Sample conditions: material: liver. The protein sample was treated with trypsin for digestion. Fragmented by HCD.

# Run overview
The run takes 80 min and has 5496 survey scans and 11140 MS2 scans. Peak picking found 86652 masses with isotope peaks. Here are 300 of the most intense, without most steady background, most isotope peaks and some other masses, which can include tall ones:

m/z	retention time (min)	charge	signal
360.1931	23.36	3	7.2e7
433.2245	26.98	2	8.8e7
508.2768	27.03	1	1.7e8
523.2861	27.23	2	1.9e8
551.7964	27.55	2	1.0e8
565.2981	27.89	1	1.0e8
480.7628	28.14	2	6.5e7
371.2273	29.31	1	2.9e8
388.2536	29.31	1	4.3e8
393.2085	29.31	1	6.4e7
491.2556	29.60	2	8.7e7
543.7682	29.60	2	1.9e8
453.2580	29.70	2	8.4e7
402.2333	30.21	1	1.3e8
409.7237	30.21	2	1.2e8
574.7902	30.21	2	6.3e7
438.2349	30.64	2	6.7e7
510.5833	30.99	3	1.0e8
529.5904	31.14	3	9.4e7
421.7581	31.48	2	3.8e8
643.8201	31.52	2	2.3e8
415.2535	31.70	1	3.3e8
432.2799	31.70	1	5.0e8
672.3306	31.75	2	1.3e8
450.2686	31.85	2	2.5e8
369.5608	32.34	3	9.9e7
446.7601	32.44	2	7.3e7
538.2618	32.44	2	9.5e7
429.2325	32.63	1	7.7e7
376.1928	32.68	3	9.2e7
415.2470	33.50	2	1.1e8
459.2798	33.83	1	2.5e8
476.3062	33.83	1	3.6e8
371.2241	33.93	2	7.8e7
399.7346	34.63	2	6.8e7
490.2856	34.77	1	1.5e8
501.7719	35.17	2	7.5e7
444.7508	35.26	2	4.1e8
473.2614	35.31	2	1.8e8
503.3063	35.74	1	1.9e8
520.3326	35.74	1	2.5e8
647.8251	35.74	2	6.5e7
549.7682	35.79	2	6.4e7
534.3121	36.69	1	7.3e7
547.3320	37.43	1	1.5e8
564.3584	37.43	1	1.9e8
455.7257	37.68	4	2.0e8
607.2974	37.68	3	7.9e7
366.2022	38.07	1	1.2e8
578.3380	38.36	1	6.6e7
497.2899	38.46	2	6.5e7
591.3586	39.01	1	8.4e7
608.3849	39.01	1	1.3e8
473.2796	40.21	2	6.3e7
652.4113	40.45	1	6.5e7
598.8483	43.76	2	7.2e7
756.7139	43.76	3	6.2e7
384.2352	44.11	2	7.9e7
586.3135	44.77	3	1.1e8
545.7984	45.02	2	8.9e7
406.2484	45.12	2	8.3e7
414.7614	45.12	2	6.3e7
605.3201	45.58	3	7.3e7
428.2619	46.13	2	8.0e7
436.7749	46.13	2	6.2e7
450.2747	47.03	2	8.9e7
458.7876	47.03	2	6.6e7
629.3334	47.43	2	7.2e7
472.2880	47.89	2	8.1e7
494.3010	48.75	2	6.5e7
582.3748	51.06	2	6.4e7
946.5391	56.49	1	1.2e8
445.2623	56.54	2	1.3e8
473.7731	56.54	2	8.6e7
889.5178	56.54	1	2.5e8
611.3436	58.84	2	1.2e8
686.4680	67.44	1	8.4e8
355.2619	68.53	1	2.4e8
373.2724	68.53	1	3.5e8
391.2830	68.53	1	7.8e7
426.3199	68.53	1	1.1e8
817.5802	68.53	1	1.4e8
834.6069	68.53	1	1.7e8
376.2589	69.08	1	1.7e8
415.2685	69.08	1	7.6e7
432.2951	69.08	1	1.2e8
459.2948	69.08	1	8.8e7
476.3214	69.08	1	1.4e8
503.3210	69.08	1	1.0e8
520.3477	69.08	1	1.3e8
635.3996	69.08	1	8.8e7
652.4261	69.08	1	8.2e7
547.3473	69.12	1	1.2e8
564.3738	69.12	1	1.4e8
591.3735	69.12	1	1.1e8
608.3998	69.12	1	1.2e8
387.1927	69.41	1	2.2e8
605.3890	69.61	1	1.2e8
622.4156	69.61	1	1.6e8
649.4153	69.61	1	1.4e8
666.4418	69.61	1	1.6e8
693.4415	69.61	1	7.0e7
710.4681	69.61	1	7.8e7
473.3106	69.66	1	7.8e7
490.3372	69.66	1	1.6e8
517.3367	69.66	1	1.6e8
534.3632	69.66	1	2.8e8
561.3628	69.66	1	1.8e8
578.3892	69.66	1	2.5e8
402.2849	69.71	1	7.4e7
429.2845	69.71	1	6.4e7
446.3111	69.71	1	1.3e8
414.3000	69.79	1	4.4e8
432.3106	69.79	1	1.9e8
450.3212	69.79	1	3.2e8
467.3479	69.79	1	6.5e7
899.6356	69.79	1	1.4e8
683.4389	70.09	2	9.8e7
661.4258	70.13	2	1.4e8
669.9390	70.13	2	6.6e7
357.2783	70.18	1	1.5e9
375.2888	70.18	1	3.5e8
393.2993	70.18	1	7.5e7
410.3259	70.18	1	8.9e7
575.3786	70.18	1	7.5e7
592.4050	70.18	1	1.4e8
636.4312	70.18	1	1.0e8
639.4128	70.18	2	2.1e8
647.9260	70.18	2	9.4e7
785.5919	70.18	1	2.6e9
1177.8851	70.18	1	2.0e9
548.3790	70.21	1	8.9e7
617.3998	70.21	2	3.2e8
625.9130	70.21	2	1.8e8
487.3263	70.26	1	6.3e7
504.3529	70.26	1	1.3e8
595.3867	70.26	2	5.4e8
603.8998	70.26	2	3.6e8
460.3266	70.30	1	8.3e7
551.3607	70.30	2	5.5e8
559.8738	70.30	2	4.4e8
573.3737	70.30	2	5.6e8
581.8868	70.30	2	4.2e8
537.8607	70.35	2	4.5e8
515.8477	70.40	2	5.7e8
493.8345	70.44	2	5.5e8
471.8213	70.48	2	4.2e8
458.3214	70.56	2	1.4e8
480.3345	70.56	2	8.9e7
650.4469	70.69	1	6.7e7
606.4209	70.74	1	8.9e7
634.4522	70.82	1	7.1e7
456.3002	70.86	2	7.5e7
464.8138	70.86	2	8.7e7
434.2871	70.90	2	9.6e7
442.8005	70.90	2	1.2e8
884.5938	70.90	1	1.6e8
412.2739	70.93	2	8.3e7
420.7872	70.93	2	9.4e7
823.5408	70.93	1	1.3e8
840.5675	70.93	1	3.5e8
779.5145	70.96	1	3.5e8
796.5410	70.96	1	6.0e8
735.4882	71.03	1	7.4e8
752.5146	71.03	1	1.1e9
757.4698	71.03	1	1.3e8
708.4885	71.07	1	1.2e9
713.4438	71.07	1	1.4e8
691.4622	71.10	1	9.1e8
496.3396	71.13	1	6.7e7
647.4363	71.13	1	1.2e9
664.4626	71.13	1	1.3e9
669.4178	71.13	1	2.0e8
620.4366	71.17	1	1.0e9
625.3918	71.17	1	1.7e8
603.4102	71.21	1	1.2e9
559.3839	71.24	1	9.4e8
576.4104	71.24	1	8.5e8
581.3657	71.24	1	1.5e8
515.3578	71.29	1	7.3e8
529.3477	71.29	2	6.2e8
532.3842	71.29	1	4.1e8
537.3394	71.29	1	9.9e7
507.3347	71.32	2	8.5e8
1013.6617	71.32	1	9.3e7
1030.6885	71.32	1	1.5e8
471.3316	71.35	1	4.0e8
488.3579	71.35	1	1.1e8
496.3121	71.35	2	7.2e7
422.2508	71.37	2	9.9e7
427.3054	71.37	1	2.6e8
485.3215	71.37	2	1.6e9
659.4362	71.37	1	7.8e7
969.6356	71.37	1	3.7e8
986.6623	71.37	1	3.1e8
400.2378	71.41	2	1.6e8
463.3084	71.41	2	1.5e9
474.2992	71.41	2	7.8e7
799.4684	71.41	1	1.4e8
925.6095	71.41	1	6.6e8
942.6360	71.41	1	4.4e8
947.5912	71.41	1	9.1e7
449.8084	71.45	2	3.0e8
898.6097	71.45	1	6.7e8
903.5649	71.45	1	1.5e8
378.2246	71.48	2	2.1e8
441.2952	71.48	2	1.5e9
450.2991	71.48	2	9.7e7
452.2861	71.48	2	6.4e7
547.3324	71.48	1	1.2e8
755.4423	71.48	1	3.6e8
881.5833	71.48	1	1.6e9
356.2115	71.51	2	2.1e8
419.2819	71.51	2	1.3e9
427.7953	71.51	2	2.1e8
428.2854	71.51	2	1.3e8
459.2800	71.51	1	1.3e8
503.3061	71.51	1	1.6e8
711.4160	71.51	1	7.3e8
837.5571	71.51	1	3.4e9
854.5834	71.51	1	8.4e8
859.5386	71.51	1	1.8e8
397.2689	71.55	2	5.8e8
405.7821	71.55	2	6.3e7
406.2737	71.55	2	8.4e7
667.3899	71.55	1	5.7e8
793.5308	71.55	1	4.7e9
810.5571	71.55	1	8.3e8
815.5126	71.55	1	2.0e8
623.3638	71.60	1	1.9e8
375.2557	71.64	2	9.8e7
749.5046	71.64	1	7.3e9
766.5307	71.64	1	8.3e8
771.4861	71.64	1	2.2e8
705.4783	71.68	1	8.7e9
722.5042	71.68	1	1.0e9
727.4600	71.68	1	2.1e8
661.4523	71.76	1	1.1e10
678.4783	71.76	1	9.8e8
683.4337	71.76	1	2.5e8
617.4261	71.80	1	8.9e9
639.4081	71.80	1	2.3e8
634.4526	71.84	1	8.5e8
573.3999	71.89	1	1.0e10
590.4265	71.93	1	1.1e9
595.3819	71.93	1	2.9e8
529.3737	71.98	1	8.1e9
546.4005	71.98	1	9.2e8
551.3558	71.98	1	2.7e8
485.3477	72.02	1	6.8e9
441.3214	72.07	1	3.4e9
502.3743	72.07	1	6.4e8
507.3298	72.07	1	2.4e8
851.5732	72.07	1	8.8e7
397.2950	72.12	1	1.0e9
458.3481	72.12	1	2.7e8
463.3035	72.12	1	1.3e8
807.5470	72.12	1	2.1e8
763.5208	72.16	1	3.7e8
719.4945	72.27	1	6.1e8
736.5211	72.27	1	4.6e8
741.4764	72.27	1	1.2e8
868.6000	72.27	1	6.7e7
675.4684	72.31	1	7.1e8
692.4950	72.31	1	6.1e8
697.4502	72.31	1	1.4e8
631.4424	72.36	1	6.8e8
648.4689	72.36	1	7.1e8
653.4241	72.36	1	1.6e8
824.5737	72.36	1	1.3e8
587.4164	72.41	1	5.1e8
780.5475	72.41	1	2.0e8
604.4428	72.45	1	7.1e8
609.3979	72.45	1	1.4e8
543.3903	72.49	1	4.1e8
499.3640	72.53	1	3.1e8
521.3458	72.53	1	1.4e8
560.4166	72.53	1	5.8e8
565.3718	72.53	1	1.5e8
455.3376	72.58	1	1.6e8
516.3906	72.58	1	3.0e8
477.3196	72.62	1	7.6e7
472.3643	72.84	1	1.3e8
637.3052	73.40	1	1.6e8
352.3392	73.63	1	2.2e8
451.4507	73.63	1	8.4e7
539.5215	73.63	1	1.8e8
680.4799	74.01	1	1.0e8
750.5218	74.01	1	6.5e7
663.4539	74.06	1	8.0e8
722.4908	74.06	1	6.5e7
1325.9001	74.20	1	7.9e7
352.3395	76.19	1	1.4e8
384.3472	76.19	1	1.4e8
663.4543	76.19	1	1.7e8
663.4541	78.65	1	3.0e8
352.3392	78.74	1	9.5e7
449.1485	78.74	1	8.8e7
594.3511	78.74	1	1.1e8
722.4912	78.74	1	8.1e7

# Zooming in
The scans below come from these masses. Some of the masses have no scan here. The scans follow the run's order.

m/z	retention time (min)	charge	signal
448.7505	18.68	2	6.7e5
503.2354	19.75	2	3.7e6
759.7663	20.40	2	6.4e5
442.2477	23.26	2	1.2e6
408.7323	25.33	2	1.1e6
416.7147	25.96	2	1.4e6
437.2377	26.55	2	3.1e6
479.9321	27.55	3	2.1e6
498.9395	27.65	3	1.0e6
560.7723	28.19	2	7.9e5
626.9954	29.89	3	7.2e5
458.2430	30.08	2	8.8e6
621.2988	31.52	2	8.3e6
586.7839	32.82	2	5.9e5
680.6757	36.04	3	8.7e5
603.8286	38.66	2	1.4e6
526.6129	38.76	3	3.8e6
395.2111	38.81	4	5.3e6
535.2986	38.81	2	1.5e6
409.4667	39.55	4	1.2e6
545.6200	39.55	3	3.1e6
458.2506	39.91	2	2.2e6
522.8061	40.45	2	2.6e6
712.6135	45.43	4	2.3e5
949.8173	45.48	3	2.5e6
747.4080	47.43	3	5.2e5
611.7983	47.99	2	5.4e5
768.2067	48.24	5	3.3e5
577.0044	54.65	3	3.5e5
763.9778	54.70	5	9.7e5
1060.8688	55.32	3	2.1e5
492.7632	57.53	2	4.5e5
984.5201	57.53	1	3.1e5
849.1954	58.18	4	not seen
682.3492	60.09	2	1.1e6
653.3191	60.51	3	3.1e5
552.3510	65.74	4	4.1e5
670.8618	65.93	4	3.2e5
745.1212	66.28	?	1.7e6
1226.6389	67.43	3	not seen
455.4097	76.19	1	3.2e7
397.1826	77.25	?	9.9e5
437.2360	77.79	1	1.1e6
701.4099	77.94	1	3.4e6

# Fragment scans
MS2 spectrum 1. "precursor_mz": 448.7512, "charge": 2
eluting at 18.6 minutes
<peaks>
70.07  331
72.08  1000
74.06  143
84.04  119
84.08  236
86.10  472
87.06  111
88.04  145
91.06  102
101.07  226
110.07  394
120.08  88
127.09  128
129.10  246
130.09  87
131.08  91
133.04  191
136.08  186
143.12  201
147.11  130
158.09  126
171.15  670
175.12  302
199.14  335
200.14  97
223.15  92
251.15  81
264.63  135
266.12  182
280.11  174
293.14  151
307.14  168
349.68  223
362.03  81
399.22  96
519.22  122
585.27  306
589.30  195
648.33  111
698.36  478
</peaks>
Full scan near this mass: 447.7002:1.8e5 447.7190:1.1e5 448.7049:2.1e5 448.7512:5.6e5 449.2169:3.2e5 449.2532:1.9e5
Explained peaks: {"72.08": "V immonium", "84.04": "E-H2O immonium", "86.10": "L/I immonium", "110.07": "H immonium", "158.09": "y1-NH3", "171.15": "a2", "175.12": "y1", "199.14": "b2", "264.63": "y4++", "293.14": "y5++", "349.68": "y6++", "399.22": "y7++", "585.27": "y5", "698.36": "y6"}
Top hit: VVLGHSER, secure, 98%

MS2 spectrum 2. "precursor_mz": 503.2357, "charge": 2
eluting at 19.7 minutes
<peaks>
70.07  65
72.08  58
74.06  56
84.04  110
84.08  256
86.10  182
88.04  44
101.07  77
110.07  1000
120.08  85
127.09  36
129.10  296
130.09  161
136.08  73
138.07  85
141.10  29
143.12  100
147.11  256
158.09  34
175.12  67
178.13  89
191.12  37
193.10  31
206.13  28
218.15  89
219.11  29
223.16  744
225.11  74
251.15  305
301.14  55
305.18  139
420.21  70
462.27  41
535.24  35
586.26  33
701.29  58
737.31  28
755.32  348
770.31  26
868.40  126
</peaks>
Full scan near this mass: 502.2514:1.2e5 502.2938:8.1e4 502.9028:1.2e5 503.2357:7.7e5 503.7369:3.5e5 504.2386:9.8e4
Explained peaks: {"84.08": "K-NH3 immonium", "86.10": "L/I immonium", "88.04": "D immonium", "110.07": "H immonium", "129.10": "y1-H2O", "130.09": "y1-NH3", "136.08": "Y immonium", "147.11": "y1", "218.15": "y2", "223.16": "a2", "251.15": "b2", "305.18": "y3", "420.21": "y4", "535.24": "y5", "586.26": "b5", "701.29": "b6", "737.31": "y7-H2O", "755.32": "y7", "770.31": "b7-H2O", "868.40": "y8"}
Top hit: HIGYDDSAK, secure, 99%

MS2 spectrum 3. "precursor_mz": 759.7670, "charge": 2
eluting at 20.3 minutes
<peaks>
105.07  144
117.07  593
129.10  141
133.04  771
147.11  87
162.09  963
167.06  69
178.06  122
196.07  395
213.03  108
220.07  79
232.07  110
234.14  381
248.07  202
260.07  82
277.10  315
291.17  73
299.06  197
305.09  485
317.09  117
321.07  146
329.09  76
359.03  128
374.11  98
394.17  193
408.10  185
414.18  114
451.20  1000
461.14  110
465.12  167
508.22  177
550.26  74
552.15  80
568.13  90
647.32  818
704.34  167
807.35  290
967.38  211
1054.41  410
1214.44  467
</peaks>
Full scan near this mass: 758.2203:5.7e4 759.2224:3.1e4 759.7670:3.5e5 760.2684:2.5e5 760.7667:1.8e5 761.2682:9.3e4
Explained peaks: {"117.07": "a1", "129.10": "y1-H2O", "133.04": "C(cam) immonium", "147.11": "y1", "220.07": "int C(cam)S-CO", "234.14": "y2", "248.07": "int C(cam)S", "277.10": "a2", "305.09": "b2", "321.07": "int C(cam)C(cam)", "394.17": "y3", "408.10": "int C(cam)C(cam)S", "414.18": "int C(cam)PVG", "451.20": "y4", "465.12": "b3", "550.26": "y5", "552.15": "b4", "568.13": "int C(cam)C(cam)SC(cam)", "647.32": "y6", "807.35": "y7", "967.38": "y8", "1054.41": "y9", "1214.44": "y10"}
Top hit: (cam)-SC(cam)C(cam)SC(cam)C(cam)PVGC(cam)SK, probable, 90%

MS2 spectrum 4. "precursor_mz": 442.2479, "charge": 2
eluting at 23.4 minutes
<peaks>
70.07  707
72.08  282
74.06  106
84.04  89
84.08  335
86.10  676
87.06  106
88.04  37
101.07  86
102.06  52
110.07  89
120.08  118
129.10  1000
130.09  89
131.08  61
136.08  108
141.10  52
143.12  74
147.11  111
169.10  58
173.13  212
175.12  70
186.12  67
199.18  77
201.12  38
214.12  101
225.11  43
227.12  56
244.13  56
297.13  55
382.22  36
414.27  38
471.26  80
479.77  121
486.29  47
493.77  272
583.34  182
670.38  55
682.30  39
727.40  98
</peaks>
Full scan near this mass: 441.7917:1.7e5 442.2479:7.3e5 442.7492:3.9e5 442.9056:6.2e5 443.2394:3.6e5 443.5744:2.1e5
Explained peaks: {"70.07": "P immonium", "72.08": "V immonium", "84.04": "E-H2O immonium", "84.08": "K-NH3 immonium", "86.10": "L/I immonium", "102.06": "E immonium", "129.10": "a1", "130.09": "y1-NH3", "147.11": "y1", "186.12": "a2", "214.12": "b2", "486.29": "y4", "583.34": "y5", "670.38": "y6", "727.40": "y7"}
Top hit: (cam)-VGSPPLEK, favoured, 70%

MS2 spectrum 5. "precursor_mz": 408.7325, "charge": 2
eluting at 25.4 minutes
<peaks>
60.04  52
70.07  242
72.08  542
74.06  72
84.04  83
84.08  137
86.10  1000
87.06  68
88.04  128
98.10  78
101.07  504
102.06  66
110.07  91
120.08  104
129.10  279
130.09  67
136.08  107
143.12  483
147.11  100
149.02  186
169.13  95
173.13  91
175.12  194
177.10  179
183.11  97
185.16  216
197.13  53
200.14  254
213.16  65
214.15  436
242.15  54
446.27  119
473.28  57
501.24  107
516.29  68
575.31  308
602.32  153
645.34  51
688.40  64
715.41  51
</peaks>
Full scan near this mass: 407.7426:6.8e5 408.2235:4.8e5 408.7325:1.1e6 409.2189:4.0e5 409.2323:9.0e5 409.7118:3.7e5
Explained peaks: {"60.04": "S immonium", "84.04": "E-H2O immonium", "86.10": "L/I immonium", "101.07": "a1", "102.06": "E immonium", "175.12": "y1", "214.15": "a2", "242.15": "b2", "446.27": "y4", "575.31": "y5", "688.40": "y6"}
Top hit: (cam)-ALEAISR, uncertain, 55%

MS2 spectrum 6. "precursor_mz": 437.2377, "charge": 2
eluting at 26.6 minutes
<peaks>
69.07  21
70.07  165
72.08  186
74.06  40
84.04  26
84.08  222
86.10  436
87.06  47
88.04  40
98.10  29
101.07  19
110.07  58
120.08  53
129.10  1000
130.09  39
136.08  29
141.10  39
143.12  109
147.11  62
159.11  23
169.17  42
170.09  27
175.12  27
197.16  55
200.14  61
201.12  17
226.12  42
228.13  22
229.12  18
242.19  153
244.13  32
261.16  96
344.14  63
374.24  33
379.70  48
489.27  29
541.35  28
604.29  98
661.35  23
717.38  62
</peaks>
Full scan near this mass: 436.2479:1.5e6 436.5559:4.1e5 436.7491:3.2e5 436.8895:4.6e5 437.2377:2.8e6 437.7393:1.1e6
Explained peaks: {"72.08": "V immonium", "84.08": "K-NH3 immonium", "86.10": "L/I immonium", "87.06": "N immonium", "88.04": "D immonium", "129.10": "a1", "130.09": "y1-NH3", "147.11": "y1", "200.14": "int LN-CO", "201.12": "int LD-CO", "228.13": "int LN", "229.12": "int LD", "242.19": "a2", "244.13": "y2-NH3", "261.16": "y2", "344.14": "int LDD", "374.24": "y3", "489.27": "y4", "604.29": "y5", "717.38": "y6"}
Top hit: (cam)-VLDDLNK, probable, 90%

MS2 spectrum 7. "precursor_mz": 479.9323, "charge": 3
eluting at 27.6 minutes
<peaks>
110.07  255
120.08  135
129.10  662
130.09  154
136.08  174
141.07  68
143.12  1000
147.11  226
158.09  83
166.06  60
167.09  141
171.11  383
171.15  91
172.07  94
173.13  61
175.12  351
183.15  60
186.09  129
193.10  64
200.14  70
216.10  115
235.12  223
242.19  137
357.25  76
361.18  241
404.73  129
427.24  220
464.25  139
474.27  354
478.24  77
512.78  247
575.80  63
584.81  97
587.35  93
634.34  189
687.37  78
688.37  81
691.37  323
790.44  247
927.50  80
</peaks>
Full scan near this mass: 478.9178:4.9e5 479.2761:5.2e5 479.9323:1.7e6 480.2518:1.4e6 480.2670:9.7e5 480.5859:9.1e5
Explained peaks: {"110.07": "H immonium", "143.12": "a2", "158.09": "y1-NH3", "171.11": "b2", "175.12": "y1", "235.12": "int PH", "242.19": "a3", "464.25": "y9++", "512.78": "y10++", "575.80": "y12-H2O++", "584.81": "y12++", "634.34": "y13++", "691.37": "y7", "790.44": "y8", "927.50": "y9"}
Top hit: AVVGSPHVSTASAVR, secure, 99%

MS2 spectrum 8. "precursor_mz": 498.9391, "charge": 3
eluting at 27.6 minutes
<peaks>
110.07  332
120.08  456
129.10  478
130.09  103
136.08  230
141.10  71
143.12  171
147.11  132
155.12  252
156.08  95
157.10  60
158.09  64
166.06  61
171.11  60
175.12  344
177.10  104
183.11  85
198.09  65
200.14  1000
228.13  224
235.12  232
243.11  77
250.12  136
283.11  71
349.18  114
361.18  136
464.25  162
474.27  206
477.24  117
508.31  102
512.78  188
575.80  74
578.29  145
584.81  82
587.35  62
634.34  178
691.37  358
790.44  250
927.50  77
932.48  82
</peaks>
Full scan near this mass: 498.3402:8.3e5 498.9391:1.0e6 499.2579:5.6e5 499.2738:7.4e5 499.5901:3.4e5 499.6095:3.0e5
Relative to scan 7, this peptide measures about 57.02 Da heavier. Shared peaks include that scan's y1, y7, y8, y9, y9++, y10++, y12++ and y13++. Shifted by that mass: scan 7's b2 to 228.13.
Explained peaks: {"110.07": "H immonium", "129.10": "int VG-CO", "143.12": "int AV-CO", "157.10": "int VG", "158.09": "y1-NH3", "171.11": "int AV", "175.12": "y1", "200.14": "a2", "228.13": "b2", "235.12": "int PH", "464.25": "y9++", "512.78": "y10++", "575.80": "b12++", "584.81": "y12++", "634.34": "y13++", "691.37": "y7", "790.44": "y8", "927.50": "y9"}
Top hit: (cam)-AVVGSPHVSTASAVR, favoured, 65%

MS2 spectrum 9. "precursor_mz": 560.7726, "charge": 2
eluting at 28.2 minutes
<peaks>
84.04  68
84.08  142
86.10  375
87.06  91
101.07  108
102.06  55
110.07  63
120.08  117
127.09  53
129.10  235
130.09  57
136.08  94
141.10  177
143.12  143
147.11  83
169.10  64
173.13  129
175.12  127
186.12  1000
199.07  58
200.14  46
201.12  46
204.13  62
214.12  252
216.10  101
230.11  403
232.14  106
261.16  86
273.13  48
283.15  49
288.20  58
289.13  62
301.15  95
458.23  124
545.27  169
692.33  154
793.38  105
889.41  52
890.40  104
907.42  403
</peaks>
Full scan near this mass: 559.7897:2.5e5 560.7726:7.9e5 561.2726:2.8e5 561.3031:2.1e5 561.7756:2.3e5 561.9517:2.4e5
Explained peaks: {"84.04": "E-H2O immonium", "87.06": "a1", "102.06": "E immonium", "120.08": "F immonium", "175.12": "y1", "186.12": "a2", "214.12": "b2", "216.10": "int NT", "232.14": "y2", "273.13": "y5++", "458.23": "y4", "545.27": "y5", "692.33": "y6", "793.38": "y7", "890.40": "y8-NH3", "907.42": "y8"}
Top hit: (cam)-GVNTFSPEGR, uncertain, 60%

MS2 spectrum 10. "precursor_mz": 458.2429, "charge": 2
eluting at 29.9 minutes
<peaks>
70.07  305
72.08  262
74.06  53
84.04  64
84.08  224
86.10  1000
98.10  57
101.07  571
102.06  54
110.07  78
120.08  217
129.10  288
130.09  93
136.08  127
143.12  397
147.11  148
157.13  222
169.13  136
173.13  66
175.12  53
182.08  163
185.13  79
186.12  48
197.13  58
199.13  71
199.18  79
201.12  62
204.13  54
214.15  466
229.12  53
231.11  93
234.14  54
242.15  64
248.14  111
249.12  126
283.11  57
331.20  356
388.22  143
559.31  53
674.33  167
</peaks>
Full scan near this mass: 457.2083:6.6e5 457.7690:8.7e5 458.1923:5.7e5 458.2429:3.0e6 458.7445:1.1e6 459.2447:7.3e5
Explained peaks: {"70.07": "P immonium", "84.08": "K-NH3 immonium", "86.10": "L/I immonium", "101.07": "a1", "129.10": "y1-H2O", "130.09": "y1-NH3", "147.11": "y1", "201.12": "int LD-CO", "214.15": "a2", "229.12": "int LD", "234.14": "y2", "242.15": "b2", "331.20": "y3", "559.31": "y5", "674.33": "y6"}
Top hit: (cam)-ALDLDPSK, favoured, 70%

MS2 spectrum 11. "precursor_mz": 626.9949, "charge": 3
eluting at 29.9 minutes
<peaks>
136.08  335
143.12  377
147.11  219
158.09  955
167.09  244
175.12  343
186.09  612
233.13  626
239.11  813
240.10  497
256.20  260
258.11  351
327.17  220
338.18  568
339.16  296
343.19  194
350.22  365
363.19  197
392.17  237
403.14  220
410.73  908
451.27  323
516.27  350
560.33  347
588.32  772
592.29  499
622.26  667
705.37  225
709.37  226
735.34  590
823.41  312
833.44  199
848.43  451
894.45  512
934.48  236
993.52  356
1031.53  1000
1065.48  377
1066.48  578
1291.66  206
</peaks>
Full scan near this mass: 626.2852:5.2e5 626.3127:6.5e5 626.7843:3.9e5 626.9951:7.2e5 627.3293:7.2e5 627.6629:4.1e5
Explained peaks: {"136.08": "Y immonium", "147.11": "y1", "239.11": "b2", "327.17": "int PTQ", "338.18": "b3", "343.19": "b6++", "350.22": "int HVL", "363.19": "y3", "451.27": "b4", "516.27": "y9++", "560.33": "a5", "588.32": "b5", "592.29": "y5", "705.37": "y6", "833.44": "y7", "848.43": "b7", "934.48": "y8", "1031.53": "y9", "1291.66": "y11"}
Top hit: THVLHPYPTQITQSEK, secure, 99%

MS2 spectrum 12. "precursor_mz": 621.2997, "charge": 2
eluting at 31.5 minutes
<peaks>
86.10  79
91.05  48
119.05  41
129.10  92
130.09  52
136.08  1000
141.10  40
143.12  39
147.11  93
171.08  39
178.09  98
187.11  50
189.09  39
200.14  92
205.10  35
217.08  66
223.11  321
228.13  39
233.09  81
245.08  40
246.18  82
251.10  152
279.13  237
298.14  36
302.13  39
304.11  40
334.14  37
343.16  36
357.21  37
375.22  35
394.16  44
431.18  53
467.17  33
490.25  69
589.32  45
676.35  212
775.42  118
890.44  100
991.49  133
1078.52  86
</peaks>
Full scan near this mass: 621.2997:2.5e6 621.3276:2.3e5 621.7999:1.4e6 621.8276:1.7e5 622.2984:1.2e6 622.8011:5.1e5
Explained peaks: {"129.10": "y1-H2O", "130.09": "y1-NH3", "136.08": "Y immonium", "147.11": "y1", "171.08": "int ST-H2O", "187.11": "int VS", "189.09": "int ST", "217.08": "int TD", "223.11": "a2", "233.09": "b2-H2O", "245.08": "int DE", "246.18": "y2", "251.10": "b2", "302.13": "int DVS", "304.11": "int STD", "334.14": "b3-H2O", "357.21": "y3-H2O", "375.22": "y3", "431.18": "int SVDE", "467.17": "b4", "490.25": "y4", "589.32": "y5", "676.35": "y6", "775.42": "y7", "890.44": "y8", "991.49": "y9", "1078.52": "y10"}
Top hit: YSTDVSVDEVK, secure, 99%

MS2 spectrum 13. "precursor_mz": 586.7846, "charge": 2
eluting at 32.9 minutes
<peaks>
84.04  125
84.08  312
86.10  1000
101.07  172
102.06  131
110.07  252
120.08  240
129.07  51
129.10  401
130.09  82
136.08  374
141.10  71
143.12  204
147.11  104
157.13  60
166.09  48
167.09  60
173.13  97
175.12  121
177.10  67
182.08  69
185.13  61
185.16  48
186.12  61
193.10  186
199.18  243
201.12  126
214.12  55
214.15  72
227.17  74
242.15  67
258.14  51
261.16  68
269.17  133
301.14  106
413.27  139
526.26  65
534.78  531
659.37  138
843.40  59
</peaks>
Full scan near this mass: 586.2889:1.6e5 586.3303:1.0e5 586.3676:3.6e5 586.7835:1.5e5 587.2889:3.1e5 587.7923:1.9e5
Explained peaks: {"84.04": "E-H2O immonium", "86.10": "L/I immonium", "101.07": "Q immonium", "102.06": "E immonium", "120.08": "F immonium", "136.08": "Y immonium", "173.13": "a2", "175.12": "y1", "201.12": "b2", "843.40": "y6"}
Top hit: LSETYQEFR, outside chance, 25%

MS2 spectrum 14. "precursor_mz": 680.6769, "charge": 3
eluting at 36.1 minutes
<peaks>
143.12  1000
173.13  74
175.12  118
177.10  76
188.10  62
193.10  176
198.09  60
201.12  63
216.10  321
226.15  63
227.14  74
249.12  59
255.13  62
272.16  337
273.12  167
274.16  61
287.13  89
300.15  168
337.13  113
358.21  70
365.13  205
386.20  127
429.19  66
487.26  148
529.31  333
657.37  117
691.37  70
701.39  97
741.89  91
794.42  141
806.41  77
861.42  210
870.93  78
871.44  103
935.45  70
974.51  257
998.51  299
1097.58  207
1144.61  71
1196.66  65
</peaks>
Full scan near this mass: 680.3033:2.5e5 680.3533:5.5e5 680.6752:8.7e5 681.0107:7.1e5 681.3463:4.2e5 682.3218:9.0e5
Explained peaks: {"143.12": "a1", "173.13": "int SI-CO", "175.12": "y1", "201.12": "int SI", "272.16": "a2", "287.13": "int TGQ", "300.15": "b2", "358.21": "y3-NH3", "386.20": "int TGQV", "429.19": "b3", "529.31": "y5", "657.37": "y6", "691.37": "y13++", "741.89": "y14++", "794.42": "y7", "806.41": "y15++", "870.93": "y16++", "871.44": "y16++ 13C", "935.45": "y17++", "998.51": "y9", "1097.58": "y10"}
Top hit: (cam)-LEEETGQVVGFHQPGSIR, probable, 85%

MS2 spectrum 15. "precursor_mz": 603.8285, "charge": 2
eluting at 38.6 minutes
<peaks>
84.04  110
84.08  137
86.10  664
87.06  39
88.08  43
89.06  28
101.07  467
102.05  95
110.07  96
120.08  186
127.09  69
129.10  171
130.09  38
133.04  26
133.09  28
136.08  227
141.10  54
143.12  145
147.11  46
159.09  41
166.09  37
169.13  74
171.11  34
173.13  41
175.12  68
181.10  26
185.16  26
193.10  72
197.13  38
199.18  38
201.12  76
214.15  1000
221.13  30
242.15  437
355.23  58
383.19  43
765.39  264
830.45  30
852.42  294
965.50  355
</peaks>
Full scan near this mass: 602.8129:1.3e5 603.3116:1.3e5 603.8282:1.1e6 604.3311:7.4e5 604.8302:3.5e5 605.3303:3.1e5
Explained peaks: {"86.10": "L/I immonium", "101.07": "a1", "120.08": "F immonium", "173.13": "int LS-CO", "175.12": "y1", "201.12": "int LS", "214.15": "a2", "242.15": "b2", "355.23": "b3", "383.19": "y7++", "765.39": "y7", "852.42": "y8", "965.50": "y9"}
Top hit: (cam)-ALLSPTFTSGR, outside chance, 35%

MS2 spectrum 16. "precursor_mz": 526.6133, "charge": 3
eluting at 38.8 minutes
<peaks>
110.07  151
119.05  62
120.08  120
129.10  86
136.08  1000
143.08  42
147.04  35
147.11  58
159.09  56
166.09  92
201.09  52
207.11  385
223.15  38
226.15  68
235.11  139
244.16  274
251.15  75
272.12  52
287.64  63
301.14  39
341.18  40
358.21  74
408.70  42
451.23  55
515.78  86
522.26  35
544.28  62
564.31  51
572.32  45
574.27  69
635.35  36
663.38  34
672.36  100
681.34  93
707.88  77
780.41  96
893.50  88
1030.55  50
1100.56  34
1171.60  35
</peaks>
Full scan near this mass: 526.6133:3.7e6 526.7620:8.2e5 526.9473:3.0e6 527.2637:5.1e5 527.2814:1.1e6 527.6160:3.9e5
Explained peaks: {"110.07": "H immonium", "129.10": "y1-H2O", "136.08": "Y immonium", "143.08": "int AA", "147.11": "y1", "159.09": "W immonium", "201.09": "int AE", "207.11": "a2", "223.15": "int LH-CO", "226.15": "y2-H2O", "235.11": "b2", "244.16": "y2", "251.15": "int LH", "272.12": "int AAE", "341.18": "y5++", "358.21": "y3", "451.23": "int AELH", "515.78": "y8++", "544.28": "y4", "572.32": "y9++", "672.36": "y11++", "681.34": "y5", "707.88": "y12++", "780.41": "y6", "893.50": "y7", "1030.55": "y8"}
Top hit: YAAELHLVHWNPK, secure, 99%

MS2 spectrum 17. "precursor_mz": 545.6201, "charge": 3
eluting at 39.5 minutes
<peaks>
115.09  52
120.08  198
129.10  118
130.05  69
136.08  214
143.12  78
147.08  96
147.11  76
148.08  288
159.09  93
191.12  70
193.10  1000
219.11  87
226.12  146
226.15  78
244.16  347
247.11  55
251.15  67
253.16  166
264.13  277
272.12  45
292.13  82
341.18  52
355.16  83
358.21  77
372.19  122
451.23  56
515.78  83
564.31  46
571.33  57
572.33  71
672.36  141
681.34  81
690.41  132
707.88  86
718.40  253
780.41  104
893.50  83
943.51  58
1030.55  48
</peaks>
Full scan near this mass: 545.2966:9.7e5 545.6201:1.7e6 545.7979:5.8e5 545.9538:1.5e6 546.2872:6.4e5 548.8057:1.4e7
Compared with scan 16, this peptide measures about 57.02 Da heavier. Recurring here: that scan's y5++, y6, y7, y8, y8++, y9++, y11++ and y12++. Shifted by that mass: scan 16's b2 to 292.13.
Explained peaks: {"129.10": "y1-H2O", "136.08": "Y immonium", "147.11": "y1", "159.09": "W immonium", "193.10": "a1", "226.15": "y2-H2O", "244.16": "y2", "251.15": "int LH", "264.13": "a2", "272.12": "int AAE", "292.13": "b2", "341.18": "y5++", "358.21": "y3", "451.23": "int AELH", "515.78": "y8++", "572.33": "y9++", "672.36": "y11++", "681.34": "y5", "707.88": "y12++", "780.41": "y6", "893.50": "y7", "1030.55": "y8"}
Top hit: (cam)-YAAELHLVHWNPK, probable, 85%

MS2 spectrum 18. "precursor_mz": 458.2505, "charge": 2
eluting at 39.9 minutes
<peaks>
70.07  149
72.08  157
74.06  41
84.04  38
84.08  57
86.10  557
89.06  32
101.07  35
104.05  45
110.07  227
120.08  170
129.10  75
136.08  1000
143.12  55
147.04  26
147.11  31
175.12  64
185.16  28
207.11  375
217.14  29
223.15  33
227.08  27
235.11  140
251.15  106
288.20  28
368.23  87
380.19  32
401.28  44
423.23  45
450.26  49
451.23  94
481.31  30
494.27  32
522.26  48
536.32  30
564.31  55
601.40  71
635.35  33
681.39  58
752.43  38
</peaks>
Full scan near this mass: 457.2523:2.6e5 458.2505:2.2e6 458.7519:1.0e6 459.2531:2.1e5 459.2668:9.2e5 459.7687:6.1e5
Explained peaks: {"72.08": "V immonium", "84.04": "E-H2O immonium", "86.10": "L/I immonium", "110.07": "H immonium", "136.08": "Y immonium", "207.11": "a2", "223.15": "int LH-CO", "235.11": "b2", "251.15": "int LH", "368.23": "y3", "380.19": "int ELH", "451.23": "int AELH", "481.31": "y4", "681.39": "y6", "752.43": "y7"}
Top hit: YAAELHLV, uncertain, 55%

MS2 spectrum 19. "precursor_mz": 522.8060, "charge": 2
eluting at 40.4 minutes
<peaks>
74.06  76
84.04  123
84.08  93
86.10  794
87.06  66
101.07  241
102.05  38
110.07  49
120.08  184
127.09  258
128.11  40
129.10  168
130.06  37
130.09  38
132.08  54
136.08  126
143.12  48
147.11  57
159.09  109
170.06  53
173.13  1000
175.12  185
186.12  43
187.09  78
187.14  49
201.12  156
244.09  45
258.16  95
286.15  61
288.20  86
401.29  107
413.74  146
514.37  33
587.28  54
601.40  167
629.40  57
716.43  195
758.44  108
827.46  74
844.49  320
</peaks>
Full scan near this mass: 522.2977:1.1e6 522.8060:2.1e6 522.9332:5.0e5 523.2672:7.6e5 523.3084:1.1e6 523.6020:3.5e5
Explained peaks: {"84.04": "Q-NH3 immonium", "86.10": "L/I immonium", "101.07": "Q immonium", "173.13": "a2", "175.12": "y1", "201.12": "b2", "244.09": "int QD", "288.20": "y2", "401.29": "y3", "413.74": "y7-H2O++", "514.37": "y4", "601.40": "y5", "716.43": "y6", "827.46": "y7-NH3", "844.49": "y7"}
Top hit: SIQDSLLIR, secure, 99%

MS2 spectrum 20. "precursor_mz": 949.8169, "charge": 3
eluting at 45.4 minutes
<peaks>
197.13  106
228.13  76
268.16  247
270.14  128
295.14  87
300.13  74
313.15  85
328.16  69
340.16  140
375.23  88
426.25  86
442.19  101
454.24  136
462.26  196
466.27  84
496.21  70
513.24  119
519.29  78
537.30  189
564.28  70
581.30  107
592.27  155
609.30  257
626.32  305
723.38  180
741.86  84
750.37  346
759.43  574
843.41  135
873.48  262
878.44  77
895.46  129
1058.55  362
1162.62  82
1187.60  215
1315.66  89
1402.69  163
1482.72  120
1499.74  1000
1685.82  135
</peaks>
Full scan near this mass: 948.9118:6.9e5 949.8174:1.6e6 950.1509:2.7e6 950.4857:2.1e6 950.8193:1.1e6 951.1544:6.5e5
Explained peaks: {"197.13": "int VP", "228.13": "b2", "268.16": "int VPA", "270.14": "int PAT", "295.14": "int PSQ-H2O", "300.13": "int NAN", "313.15": "int PSQ", "328.16": "int NNV", "375.23": "y3", "442.19": "int PSQE", "454.24": "int PVAW", "462.26": "y4", "466.27": "int PATPV", "537.30": "int PATPVA", "609.30": "b6-NH3", "626.32": "b6", "741.86": "y14-NH3++", "750.37": "y14++", "759.43": "y7", "843.41": "y15++", "873.48": "y8", "895.46": "b9", "1058.55": "y10", "1162.62": "b12", "1187.60": "y11", "1315.66": "y12", "1402.69": "y13", "1482.72": "y14-NH3", "1499.74": "y14", "1685.82": "y15"}
Top hit: LNANNVPATPVAWPSQEGQNPSLSSIR, secure, 99%

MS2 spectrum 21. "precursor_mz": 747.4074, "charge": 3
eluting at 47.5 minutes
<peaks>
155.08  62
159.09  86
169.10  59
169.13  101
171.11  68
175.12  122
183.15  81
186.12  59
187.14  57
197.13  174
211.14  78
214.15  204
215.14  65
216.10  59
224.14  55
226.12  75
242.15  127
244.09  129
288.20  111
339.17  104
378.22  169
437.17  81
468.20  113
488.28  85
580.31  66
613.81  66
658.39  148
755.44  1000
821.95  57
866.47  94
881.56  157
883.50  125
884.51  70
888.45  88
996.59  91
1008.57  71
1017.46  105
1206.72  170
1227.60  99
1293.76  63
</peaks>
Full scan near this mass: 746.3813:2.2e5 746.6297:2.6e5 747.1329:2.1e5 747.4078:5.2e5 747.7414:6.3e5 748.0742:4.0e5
Explained peaks: {"155.08": "int PG", "171.11": "int GL", "175.12": "y1", "183.15": "int LP-CO", "211.14": "int LP", "214.15": "a2", "216.10": "int NE-CO", "224.14": "b2-H2O", "226.12": "int QP", "242.15": "b2", "244.09": "int NE", "288.20": "y2", "339.17": "b3-NH3", "378.22": "y7++", "437.17": "int PDHS", "488.28": "y4", "580.31": "b5-H2O", "613.81": "b11-H2O++", "658.39": "y6", "755.44": "y7", "821.95": "y15++", "866.47": "y8-NH3", "883.50": "y8", "996.59": "y9", "1017.46": "b9-NH3", "1206.72": "y11", "1227.60": "b11-NH3", "1293.76": "y12"}
Top hit: QLNELPDHSPLLQPGLAELR, secure, 99%

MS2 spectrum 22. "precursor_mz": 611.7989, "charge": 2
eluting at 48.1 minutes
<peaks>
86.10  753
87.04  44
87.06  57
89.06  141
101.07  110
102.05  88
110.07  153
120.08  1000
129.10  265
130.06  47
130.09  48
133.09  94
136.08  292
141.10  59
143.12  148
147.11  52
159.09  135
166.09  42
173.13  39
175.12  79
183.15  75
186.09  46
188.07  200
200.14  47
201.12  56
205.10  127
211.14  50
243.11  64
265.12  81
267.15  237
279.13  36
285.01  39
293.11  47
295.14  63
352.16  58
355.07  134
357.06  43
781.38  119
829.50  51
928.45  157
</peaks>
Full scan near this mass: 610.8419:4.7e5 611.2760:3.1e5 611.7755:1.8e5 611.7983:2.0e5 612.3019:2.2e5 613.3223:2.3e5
Explained peaks: {"86.10": "L/I immonium", "102.05": "E immonium", "120.08": "F immonium", "136.08": "Y immonium", "173.13": "int LS-CO", "175.12": "y1", "201.12": "int LS", "205.10": "int FG", "265.12": "int YE-CO", "267.15": "a2", "293.11": "int YE", "295.14": "b2", "352.16": "int FFG", "781.38": "y7", "928.45": "y8"}
Top hit: FFFGGYELSR, uncertain, 40%

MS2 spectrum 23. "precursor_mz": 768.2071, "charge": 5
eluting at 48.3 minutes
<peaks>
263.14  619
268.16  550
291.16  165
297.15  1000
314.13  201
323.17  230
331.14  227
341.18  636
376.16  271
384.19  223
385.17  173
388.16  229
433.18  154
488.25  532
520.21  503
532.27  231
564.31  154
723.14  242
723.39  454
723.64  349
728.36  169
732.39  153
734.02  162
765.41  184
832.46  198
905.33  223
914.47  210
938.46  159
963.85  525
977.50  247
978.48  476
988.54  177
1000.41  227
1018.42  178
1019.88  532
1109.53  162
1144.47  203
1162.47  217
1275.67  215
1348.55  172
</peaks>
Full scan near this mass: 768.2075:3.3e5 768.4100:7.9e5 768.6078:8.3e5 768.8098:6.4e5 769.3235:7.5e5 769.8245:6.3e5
Explained peaks: {"291.16": "y3", "314.13": "b3", "385.17": "b4", "728.36": "y7", "963.85": "y25+++", "1019.88": "y27+++"}
Top hit: (ac)-SSPAQPAVPAPLADLKIQHTKIFINNEWHNSVSGK, outside chance, 30%

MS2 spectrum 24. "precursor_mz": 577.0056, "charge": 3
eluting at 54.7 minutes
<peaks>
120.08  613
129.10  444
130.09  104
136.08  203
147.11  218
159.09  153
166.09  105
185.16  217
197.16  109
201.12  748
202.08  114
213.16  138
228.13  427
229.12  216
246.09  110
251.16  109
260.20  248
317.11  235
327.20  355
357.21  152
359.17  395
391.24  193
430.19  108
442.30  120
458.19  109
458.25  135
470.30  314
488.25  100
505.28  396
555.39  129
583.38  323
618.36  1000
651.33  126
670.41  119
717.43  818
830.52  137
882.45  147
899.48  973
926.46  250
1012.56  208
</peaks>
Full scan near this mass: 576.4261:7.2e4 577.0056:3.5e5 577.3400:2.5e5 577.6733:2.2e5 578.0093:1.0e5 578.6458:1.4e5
Explained peaks: {"129.10": "y1-H2O", "130.09": "y1-NH3", "147.11": "y1", "185.16": "int LV-CO", "201.12": "int LS", "202.08": "int SN", "213.16": "int LV", "228.13": "int IN", "229.12": "int LD", "246.09": "int NM", "260.20": "y2", "317.11": "int SND", "327.20": "int VIN", "357.21": "b3", "359.17": "int INM", "391.24": "y3", "430.19": "int LSND", "442.30": "a4", "470.30": "b4", "488.25": "y4-NH3", "505.28": "y4", "555.39": "a5", "583.38": "b5", "618.36": "y5", "670.41": "b6", "717.43": "y6", "830.52": "y7", "882.45": "b8-NH3", "899.48": "b8", "1012.56": "b9"}
Top hit: KLDILSNDLVINMLK, probable, 90%

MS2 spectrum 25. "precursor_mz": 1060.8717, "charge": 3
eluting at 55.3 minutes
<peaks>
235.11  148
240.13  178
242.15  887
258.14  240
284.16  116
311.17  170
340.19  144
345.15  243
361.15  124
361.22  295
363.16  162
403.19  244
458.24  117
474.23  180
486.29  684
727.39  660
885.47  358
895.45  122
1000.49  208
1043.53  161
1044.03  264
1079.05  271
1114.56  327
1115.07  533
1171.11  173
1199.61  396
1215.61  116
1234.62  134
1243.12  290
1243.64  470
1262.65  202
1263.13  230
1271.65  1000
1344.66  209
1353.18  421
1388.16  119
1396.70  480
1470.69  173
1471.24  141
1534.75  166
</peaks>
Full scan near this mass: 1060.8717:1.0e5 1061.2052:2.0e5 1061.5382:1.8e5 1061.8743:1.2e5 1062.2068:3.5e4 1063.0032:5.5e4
Explained peaks: {"235.11": "int FS", "242.15": "b3", "258.14": "y2-H2O", "340.19": "int PLE", "363.16": "int GAFS", "458.24": "b5-H2O", "486.29": "y4", "727.39": "y7", "885.47": "y9", "1000.49": "y10", "1043.53": "y19++", "1044.03": "y19++ 13C", "1079.05": "y20++", "1114.56": "y21++", "1115.07": "y21++ 13C", "1171.11": "y22++", "1199.61": "y23++", "1215.61": "y12", "1234.62": "y24-NH3++", "1243.12": "y24++", "1262.65": "y25-H2O++", "1263.13": "y25-NH3++", "1271.65": "y25++", "1344.66": "y26-NH3++", "1353.18": "y26++", "1388.16": "b28-NH3++", "1396.70": "b28++"}
Top hit: IGAFSYGSGLAASFFSFRVSKDASPGSPLEK, secure, 99%

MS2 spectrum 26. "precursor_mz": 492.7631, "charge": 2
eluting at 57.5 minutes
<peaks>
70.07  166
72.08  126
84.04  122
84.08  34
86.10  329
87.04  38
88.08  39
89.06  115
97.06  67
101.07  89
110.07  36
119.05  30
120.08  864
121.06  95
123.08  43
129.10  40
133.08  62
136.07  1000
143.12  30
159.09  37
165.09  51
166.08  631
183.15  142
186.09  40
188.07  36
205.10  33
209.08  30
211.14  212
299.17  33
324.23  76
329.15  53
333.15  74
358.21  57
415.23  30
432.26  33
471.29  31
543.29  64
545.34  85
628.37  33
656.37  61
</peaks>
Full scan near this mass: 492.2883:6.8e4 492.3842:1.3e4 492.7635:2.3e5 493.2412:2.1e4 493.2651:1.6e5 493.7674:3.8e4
Explained peaks: {"70.07": "P immonium", "84.04": "Q-NH3 immonium", "86.10": "L/I immonium", "101.07": "Q immonium", "120.08": "F immonium", "136.07": "Y immonium", "166.08": "y1", "183.15": "a2", "186.09": "int GQ", "205.10": "int FG", "211.14": "b2", "324.23": "b3", "329.15": "y2", "333.15": "int FGQ", "358.21": "int PIF", "415.23": "int PIFG", "471.29": "b4", "543.29": "int PIFGQ", "628.37": "a6", "656.37": "b6"}
Top hit: LPIFGQYF, probable, 95%

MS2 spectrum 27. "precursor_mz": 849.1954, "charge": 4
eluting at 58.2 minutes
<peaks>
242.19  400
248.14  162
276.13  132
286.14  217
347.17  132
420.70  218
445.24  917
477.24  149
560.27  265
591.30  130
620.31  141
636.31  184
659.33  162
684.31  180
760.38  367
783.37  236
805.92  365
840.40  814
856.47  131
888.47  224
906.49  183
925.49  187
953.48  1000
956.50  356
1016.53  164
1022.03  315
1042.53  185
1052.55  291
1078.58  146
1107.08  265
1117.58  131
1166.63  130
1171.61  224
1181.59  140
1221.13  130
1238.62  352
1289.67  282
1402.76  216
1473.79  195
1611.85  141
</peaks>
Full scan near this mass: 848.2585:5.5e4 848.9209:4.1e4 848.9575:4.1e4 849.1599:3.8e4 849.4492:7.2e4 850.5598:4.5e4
Explained peaks: {"286.14": "int VEG", "420.70": "b7++", "445.24": "y5", "477.24": "b8++", "560.27": "y6", "591.30": "b10++", "636.31": "b5", "659.33": "y7", "760.38": "y8", "783.37": "b6", "805.92": "y16++", "840.40": "b7", "888.47": "y9", "925.49": "a8", "953.48": "b8", "956.50": "y19++", "1016.53": "y10", "1022.03": "y20++", "1052.55": "b9", "1078.58": "y21++", "1107.08": "y22++", "1117.58": "y11", "1171.61": "y23++", "1181.59": "b10", "1221.13": "y24++", "1238.62": "b11", "1289.67": "y13", "1402.76": "y14", "1473.79": "y15"}
Top hit: VIH(cam)DNFGIVEGLMTTVHAITATQKTVDGPSGK, outside chance, 30%; else (cam)-VIHDNFGIVEGLMTTVHAITATQKTVDGPSGK, outside chance, 25%; else VIHD(cam)NFGIVEGLMTTVHAITATQKTVDGPSGK, outside chance, 5%
Positional isomers that this scan does not fully resolve.

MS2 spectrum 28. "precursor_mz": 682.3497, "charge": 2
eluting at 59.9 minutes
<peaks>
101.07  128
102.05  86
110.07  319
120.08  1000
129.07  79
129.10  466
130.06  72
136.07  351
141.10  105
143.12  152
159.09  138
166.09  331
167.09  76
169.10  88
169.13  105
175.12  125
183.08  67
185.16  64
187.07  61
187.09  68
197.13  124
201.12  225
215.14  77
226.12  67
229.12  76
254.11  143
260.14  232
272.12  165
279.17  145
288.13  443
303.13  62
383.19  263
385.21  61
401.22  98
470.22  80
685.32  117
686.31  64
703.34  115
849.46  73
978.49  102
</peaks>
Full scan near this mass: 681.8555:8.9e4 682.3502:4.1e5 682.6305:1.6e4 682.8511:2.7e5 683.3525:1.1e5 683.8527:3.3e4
Explained peaks: {"120.08": "F immonium", "159.09": "W immonium", "166.09": "y1", "169.13": "int PV-CO", "187.07": "int AD", "197.13": "int PV", "201.12": "int DL-CO", "215.14": "int IT", "229.12": "int DL", "260.14": "a2", "279.17": "y2", "288.13": "b2", "303.13": "int TNS", "383.19": "int PVAD", "401.22": "b3", "685.32": "b6-H2O", "686.31": "b6-NH3", "703.34": "b6"}
Top hit: TWITNSPVADLF, probable, 85%

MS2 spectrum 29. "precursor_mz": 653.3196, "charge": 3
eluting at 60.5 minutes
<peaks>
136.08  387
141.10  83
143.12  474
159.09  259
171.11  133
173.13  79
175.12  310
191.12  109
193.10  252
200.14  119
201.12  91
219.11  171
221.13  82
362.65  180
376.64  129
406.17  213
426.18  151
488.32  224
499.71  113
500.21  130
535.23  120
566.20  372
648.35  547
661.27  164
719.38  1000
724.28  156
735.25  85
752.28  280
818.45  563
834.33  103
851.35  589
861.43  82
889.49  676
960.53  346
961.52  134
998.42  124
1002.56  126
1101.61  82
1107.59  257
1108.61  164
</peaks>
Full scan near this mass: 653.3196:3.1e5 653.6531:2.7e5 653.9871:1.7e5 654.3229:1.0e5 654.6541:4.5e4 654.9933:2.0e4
Explained peaks: {"136.08": "Y immonium", "143.12": "int AV-CO", "159.09": "W immonium", "171.11": "int AV", "173.13": "int TV-CO", "175.12": "y1", "191.12": "int FA-CO", "193.10": "a1", "201.12": "int TV", "219.11": "int FA", "406.17": "b3", "488.32": "y4", "566.20": "b4", "648.35": "y5", "719.38": "y6", "724.28": "a5", "735.25": "b5-NH3", "752.28": "b5", "818.45": "y7", "834.33": "b6-NH3", "851.35": "b6", "889.49": "y8", "960.53": "y9", "998.42": "b7", "1107.59": "y10"}
Top hit: (cam)-YGQC(cam)WVFAAVAC(cam)TVLR, uncertain, 60%

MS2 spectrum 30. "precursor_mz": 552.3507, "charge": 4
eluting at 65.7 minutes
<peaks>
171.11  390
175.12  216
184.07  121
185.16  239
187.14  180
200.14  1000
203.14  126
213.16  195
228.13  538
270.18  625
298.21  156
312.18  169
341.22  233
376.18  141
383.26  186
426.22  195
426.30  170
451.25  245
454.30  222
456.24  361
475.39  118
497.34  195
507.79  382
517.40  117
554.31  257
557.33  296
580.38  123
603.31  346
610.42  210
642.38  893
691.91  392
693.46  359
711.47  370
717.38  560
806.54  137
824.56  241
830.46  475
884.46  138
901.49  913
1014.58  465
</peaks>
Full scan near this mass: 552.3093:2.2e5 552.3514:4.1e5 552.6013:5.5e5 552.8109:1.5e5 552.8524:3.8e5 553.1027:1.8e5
Explained peaks: {"171.11": "int GL", "175.12": "y1", "185.16": "int LV-CO", "200.14": "b2", "213.16": "int LV", "270.18": "int LVG", "298.21": "int LLA", "312.18": "y2", "383.26": "int LVGL", "426.22": "y3", "426.30": "b4", "451.25": "y7++", "497.34": "b5", "507.79": "y8++", "554.31": "y4", "557.33": "y9++", "610.42": "b6", "642.38": "y11++", "691.91": "y12++", "693.46": "b7-H2O", "711.47": "b7", "717.38": "y5", "806.54": "b8-H2O", "824.56": "b8", "830.46": "y6", "901.49": "y7", "1014.58": "y8"}
Top hit: AKLLALTLVGLVLALYKNHR, secure, 99%

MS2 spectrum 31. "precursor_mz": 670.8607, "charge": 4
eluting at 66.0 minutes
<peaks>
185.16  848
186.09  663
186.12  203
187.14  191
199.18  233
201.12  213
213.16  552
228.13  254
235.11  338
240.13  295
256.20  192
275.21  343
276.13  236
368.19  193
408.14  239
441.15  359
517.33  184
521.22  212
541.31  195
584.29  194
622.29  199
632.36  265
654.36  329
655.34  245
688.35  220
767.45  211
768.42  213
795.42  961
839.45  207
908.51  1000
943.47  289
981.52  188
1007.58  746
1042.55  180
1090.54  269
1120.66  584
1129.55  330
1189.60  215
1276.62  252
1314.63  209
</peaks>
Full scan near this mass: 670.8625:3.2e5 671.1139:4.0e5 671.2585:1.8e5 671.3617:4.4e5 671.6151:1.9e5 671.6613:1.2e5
Explained peaks: {"185.16": "int VL-CO", "186.09": "b2", "213.16": "int VL", "275.21": "y2", "276.13": "int GAF", "408.14": "int YDE", "517.33": "y4", "622.29": "b12++", "632.36": "y5", "795.42": "y6", "908.51": "y7", "1007.58": "y8", "1120.66": "y9", "1129.55": "b10", "1314.63": "b13"}
Top hit: (cam)-GAWSNVLRGMGGAFVLVLYDEIKK, outside chance, 15%; else (cam)-GAWSNVLRGMGGAFVLVLYDELKK, outside chance, 15%
Mass alone cannot separate the I and L versions.

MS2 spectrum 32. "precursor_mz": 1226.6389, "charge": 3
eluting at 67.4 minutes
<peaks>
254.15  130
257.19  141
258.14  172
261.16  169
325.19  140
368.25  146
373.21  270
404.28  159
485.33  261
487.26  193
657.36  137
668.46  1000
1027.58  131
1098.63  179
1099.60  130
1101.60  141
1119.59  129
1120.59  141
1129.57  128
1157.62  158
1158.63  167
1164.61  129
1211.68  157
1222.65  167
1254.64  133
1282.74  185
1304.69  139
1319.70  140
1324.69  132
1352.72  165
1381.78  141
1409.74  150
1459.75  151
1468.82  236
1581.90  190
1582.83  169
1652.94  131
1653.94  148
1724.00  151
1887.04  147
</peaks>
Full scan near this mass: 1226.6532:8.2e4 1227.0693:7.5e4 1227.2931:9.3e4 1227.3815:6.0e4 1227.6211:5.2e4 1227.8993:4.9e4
Explained peaks: {"258.14": "y2-H2O", "325.19": "int LNP", "373.21": "y3", "487.26": "y4", "657.36": "y6", "1027.58": "y9", "1098.63": "y10", "1157.62": "y22++", "1211.68": "y11", "1282.74": "y12", "1409.74": "y26++", "1468.82": "y14", "1581.90": "y15", "1652.94": "y16", "1653.94": "y16 13C", "1724.00": "y17", "1887.04": "y18"}
Top hit: AGWSLEDVDLFEINEAYAALSVAIAKELGLNPEK picked at isotope +2, probable, 85%

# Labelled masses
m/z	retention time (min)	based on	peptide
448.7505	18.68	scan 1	VVLGHSER
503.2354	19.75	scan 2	HIGYDDSAK
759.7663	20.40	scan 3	(cam)-SC(cam)C(cam)SC(cam)C(cam)PVGC(cam)SK
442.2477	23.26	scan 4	(cam)-VGSPPLEK (uncertain)
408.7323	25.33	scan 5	(cam)-ALEAISR (uncertain)
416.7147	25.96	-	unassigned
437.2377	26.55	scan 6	(cam)-VLDDLNK
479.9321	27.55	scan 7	AVVGSPHVSTASAVR
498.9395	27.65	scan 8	(cam)-AVVGSPHVSTASAVR (uncertain)
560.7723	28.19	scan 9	(cam)-GVNTFSPEGR (uncertain)
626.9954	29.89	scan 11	THVLHPYPTQITQSEK
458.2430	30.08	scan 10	(cam)-ALDLDPSK (uncertain)
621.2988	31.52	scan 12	YSTDVSVDEVK
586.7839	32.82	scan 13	LSETYQEFR (only a guess)
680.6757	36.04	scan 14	(cam)-LEEETGQVVGFHQPGSIR
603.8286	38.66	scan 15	(cam)-ALLSPTFTSGR (only a guess)
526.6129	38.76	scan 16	YAAELHLVHWNPK
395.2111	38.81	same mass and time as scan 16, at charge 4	YAAELHLVHWNPK
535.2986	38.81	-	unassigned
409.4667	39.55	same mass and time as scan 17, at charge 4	(cam)-YAAELHLVHWNPK
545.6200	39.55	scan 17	(cam)-YAAELHLVHWNPK
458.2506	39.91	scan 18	YAAELHLV (uncertain)
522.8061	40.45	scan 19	SIQDSLLIR
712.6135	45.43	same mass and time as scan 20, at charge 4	LNANNVPATPVAWPSQEGQNPSLSSIR
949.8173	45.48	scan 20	LNANNVPATPVAWPSQEGQNPSLSSIR
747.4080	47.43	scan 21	QLNELPDHSPLLQPGLAELR
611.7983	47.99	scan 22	FFFGGYELSR (only a guess)
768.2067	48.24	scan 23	(ac)-SSPAQPAVPAPLADLKIQHTKIFINNEWHNSVSGK (only a guess)
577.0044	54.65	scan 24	KLDILSNDLVINMLK
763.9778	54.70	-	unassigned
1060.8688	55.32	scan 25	IGAFSYGSGLAASFFSFRVSKDASPGSPLEK
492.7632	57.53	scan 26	LPIFGQYF
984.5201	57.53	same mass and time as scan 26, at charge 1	LPIFGQYF
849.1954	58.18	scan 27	VIH(cam)DNFGIVEGLMTTVHAITATQKTVDGPSGK (only a guess)
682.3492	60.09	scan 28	TWITNSPVADLF
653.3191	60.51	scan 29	(cam)-YGQC(cam)WVFAAVAC(cam)TVLR (uncertain)
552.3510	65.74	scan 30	AKLLALTLVGLVLALYKNHR
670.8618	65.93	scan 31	(cam)-GAWSNVLRGMGGAFVLVLYDEIKK (only a guess)
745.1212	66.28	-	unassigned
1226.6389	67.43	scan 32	AGWSLEDVDLFEINEAYAALSVAIAKELGLNPEK picked at isotope +2
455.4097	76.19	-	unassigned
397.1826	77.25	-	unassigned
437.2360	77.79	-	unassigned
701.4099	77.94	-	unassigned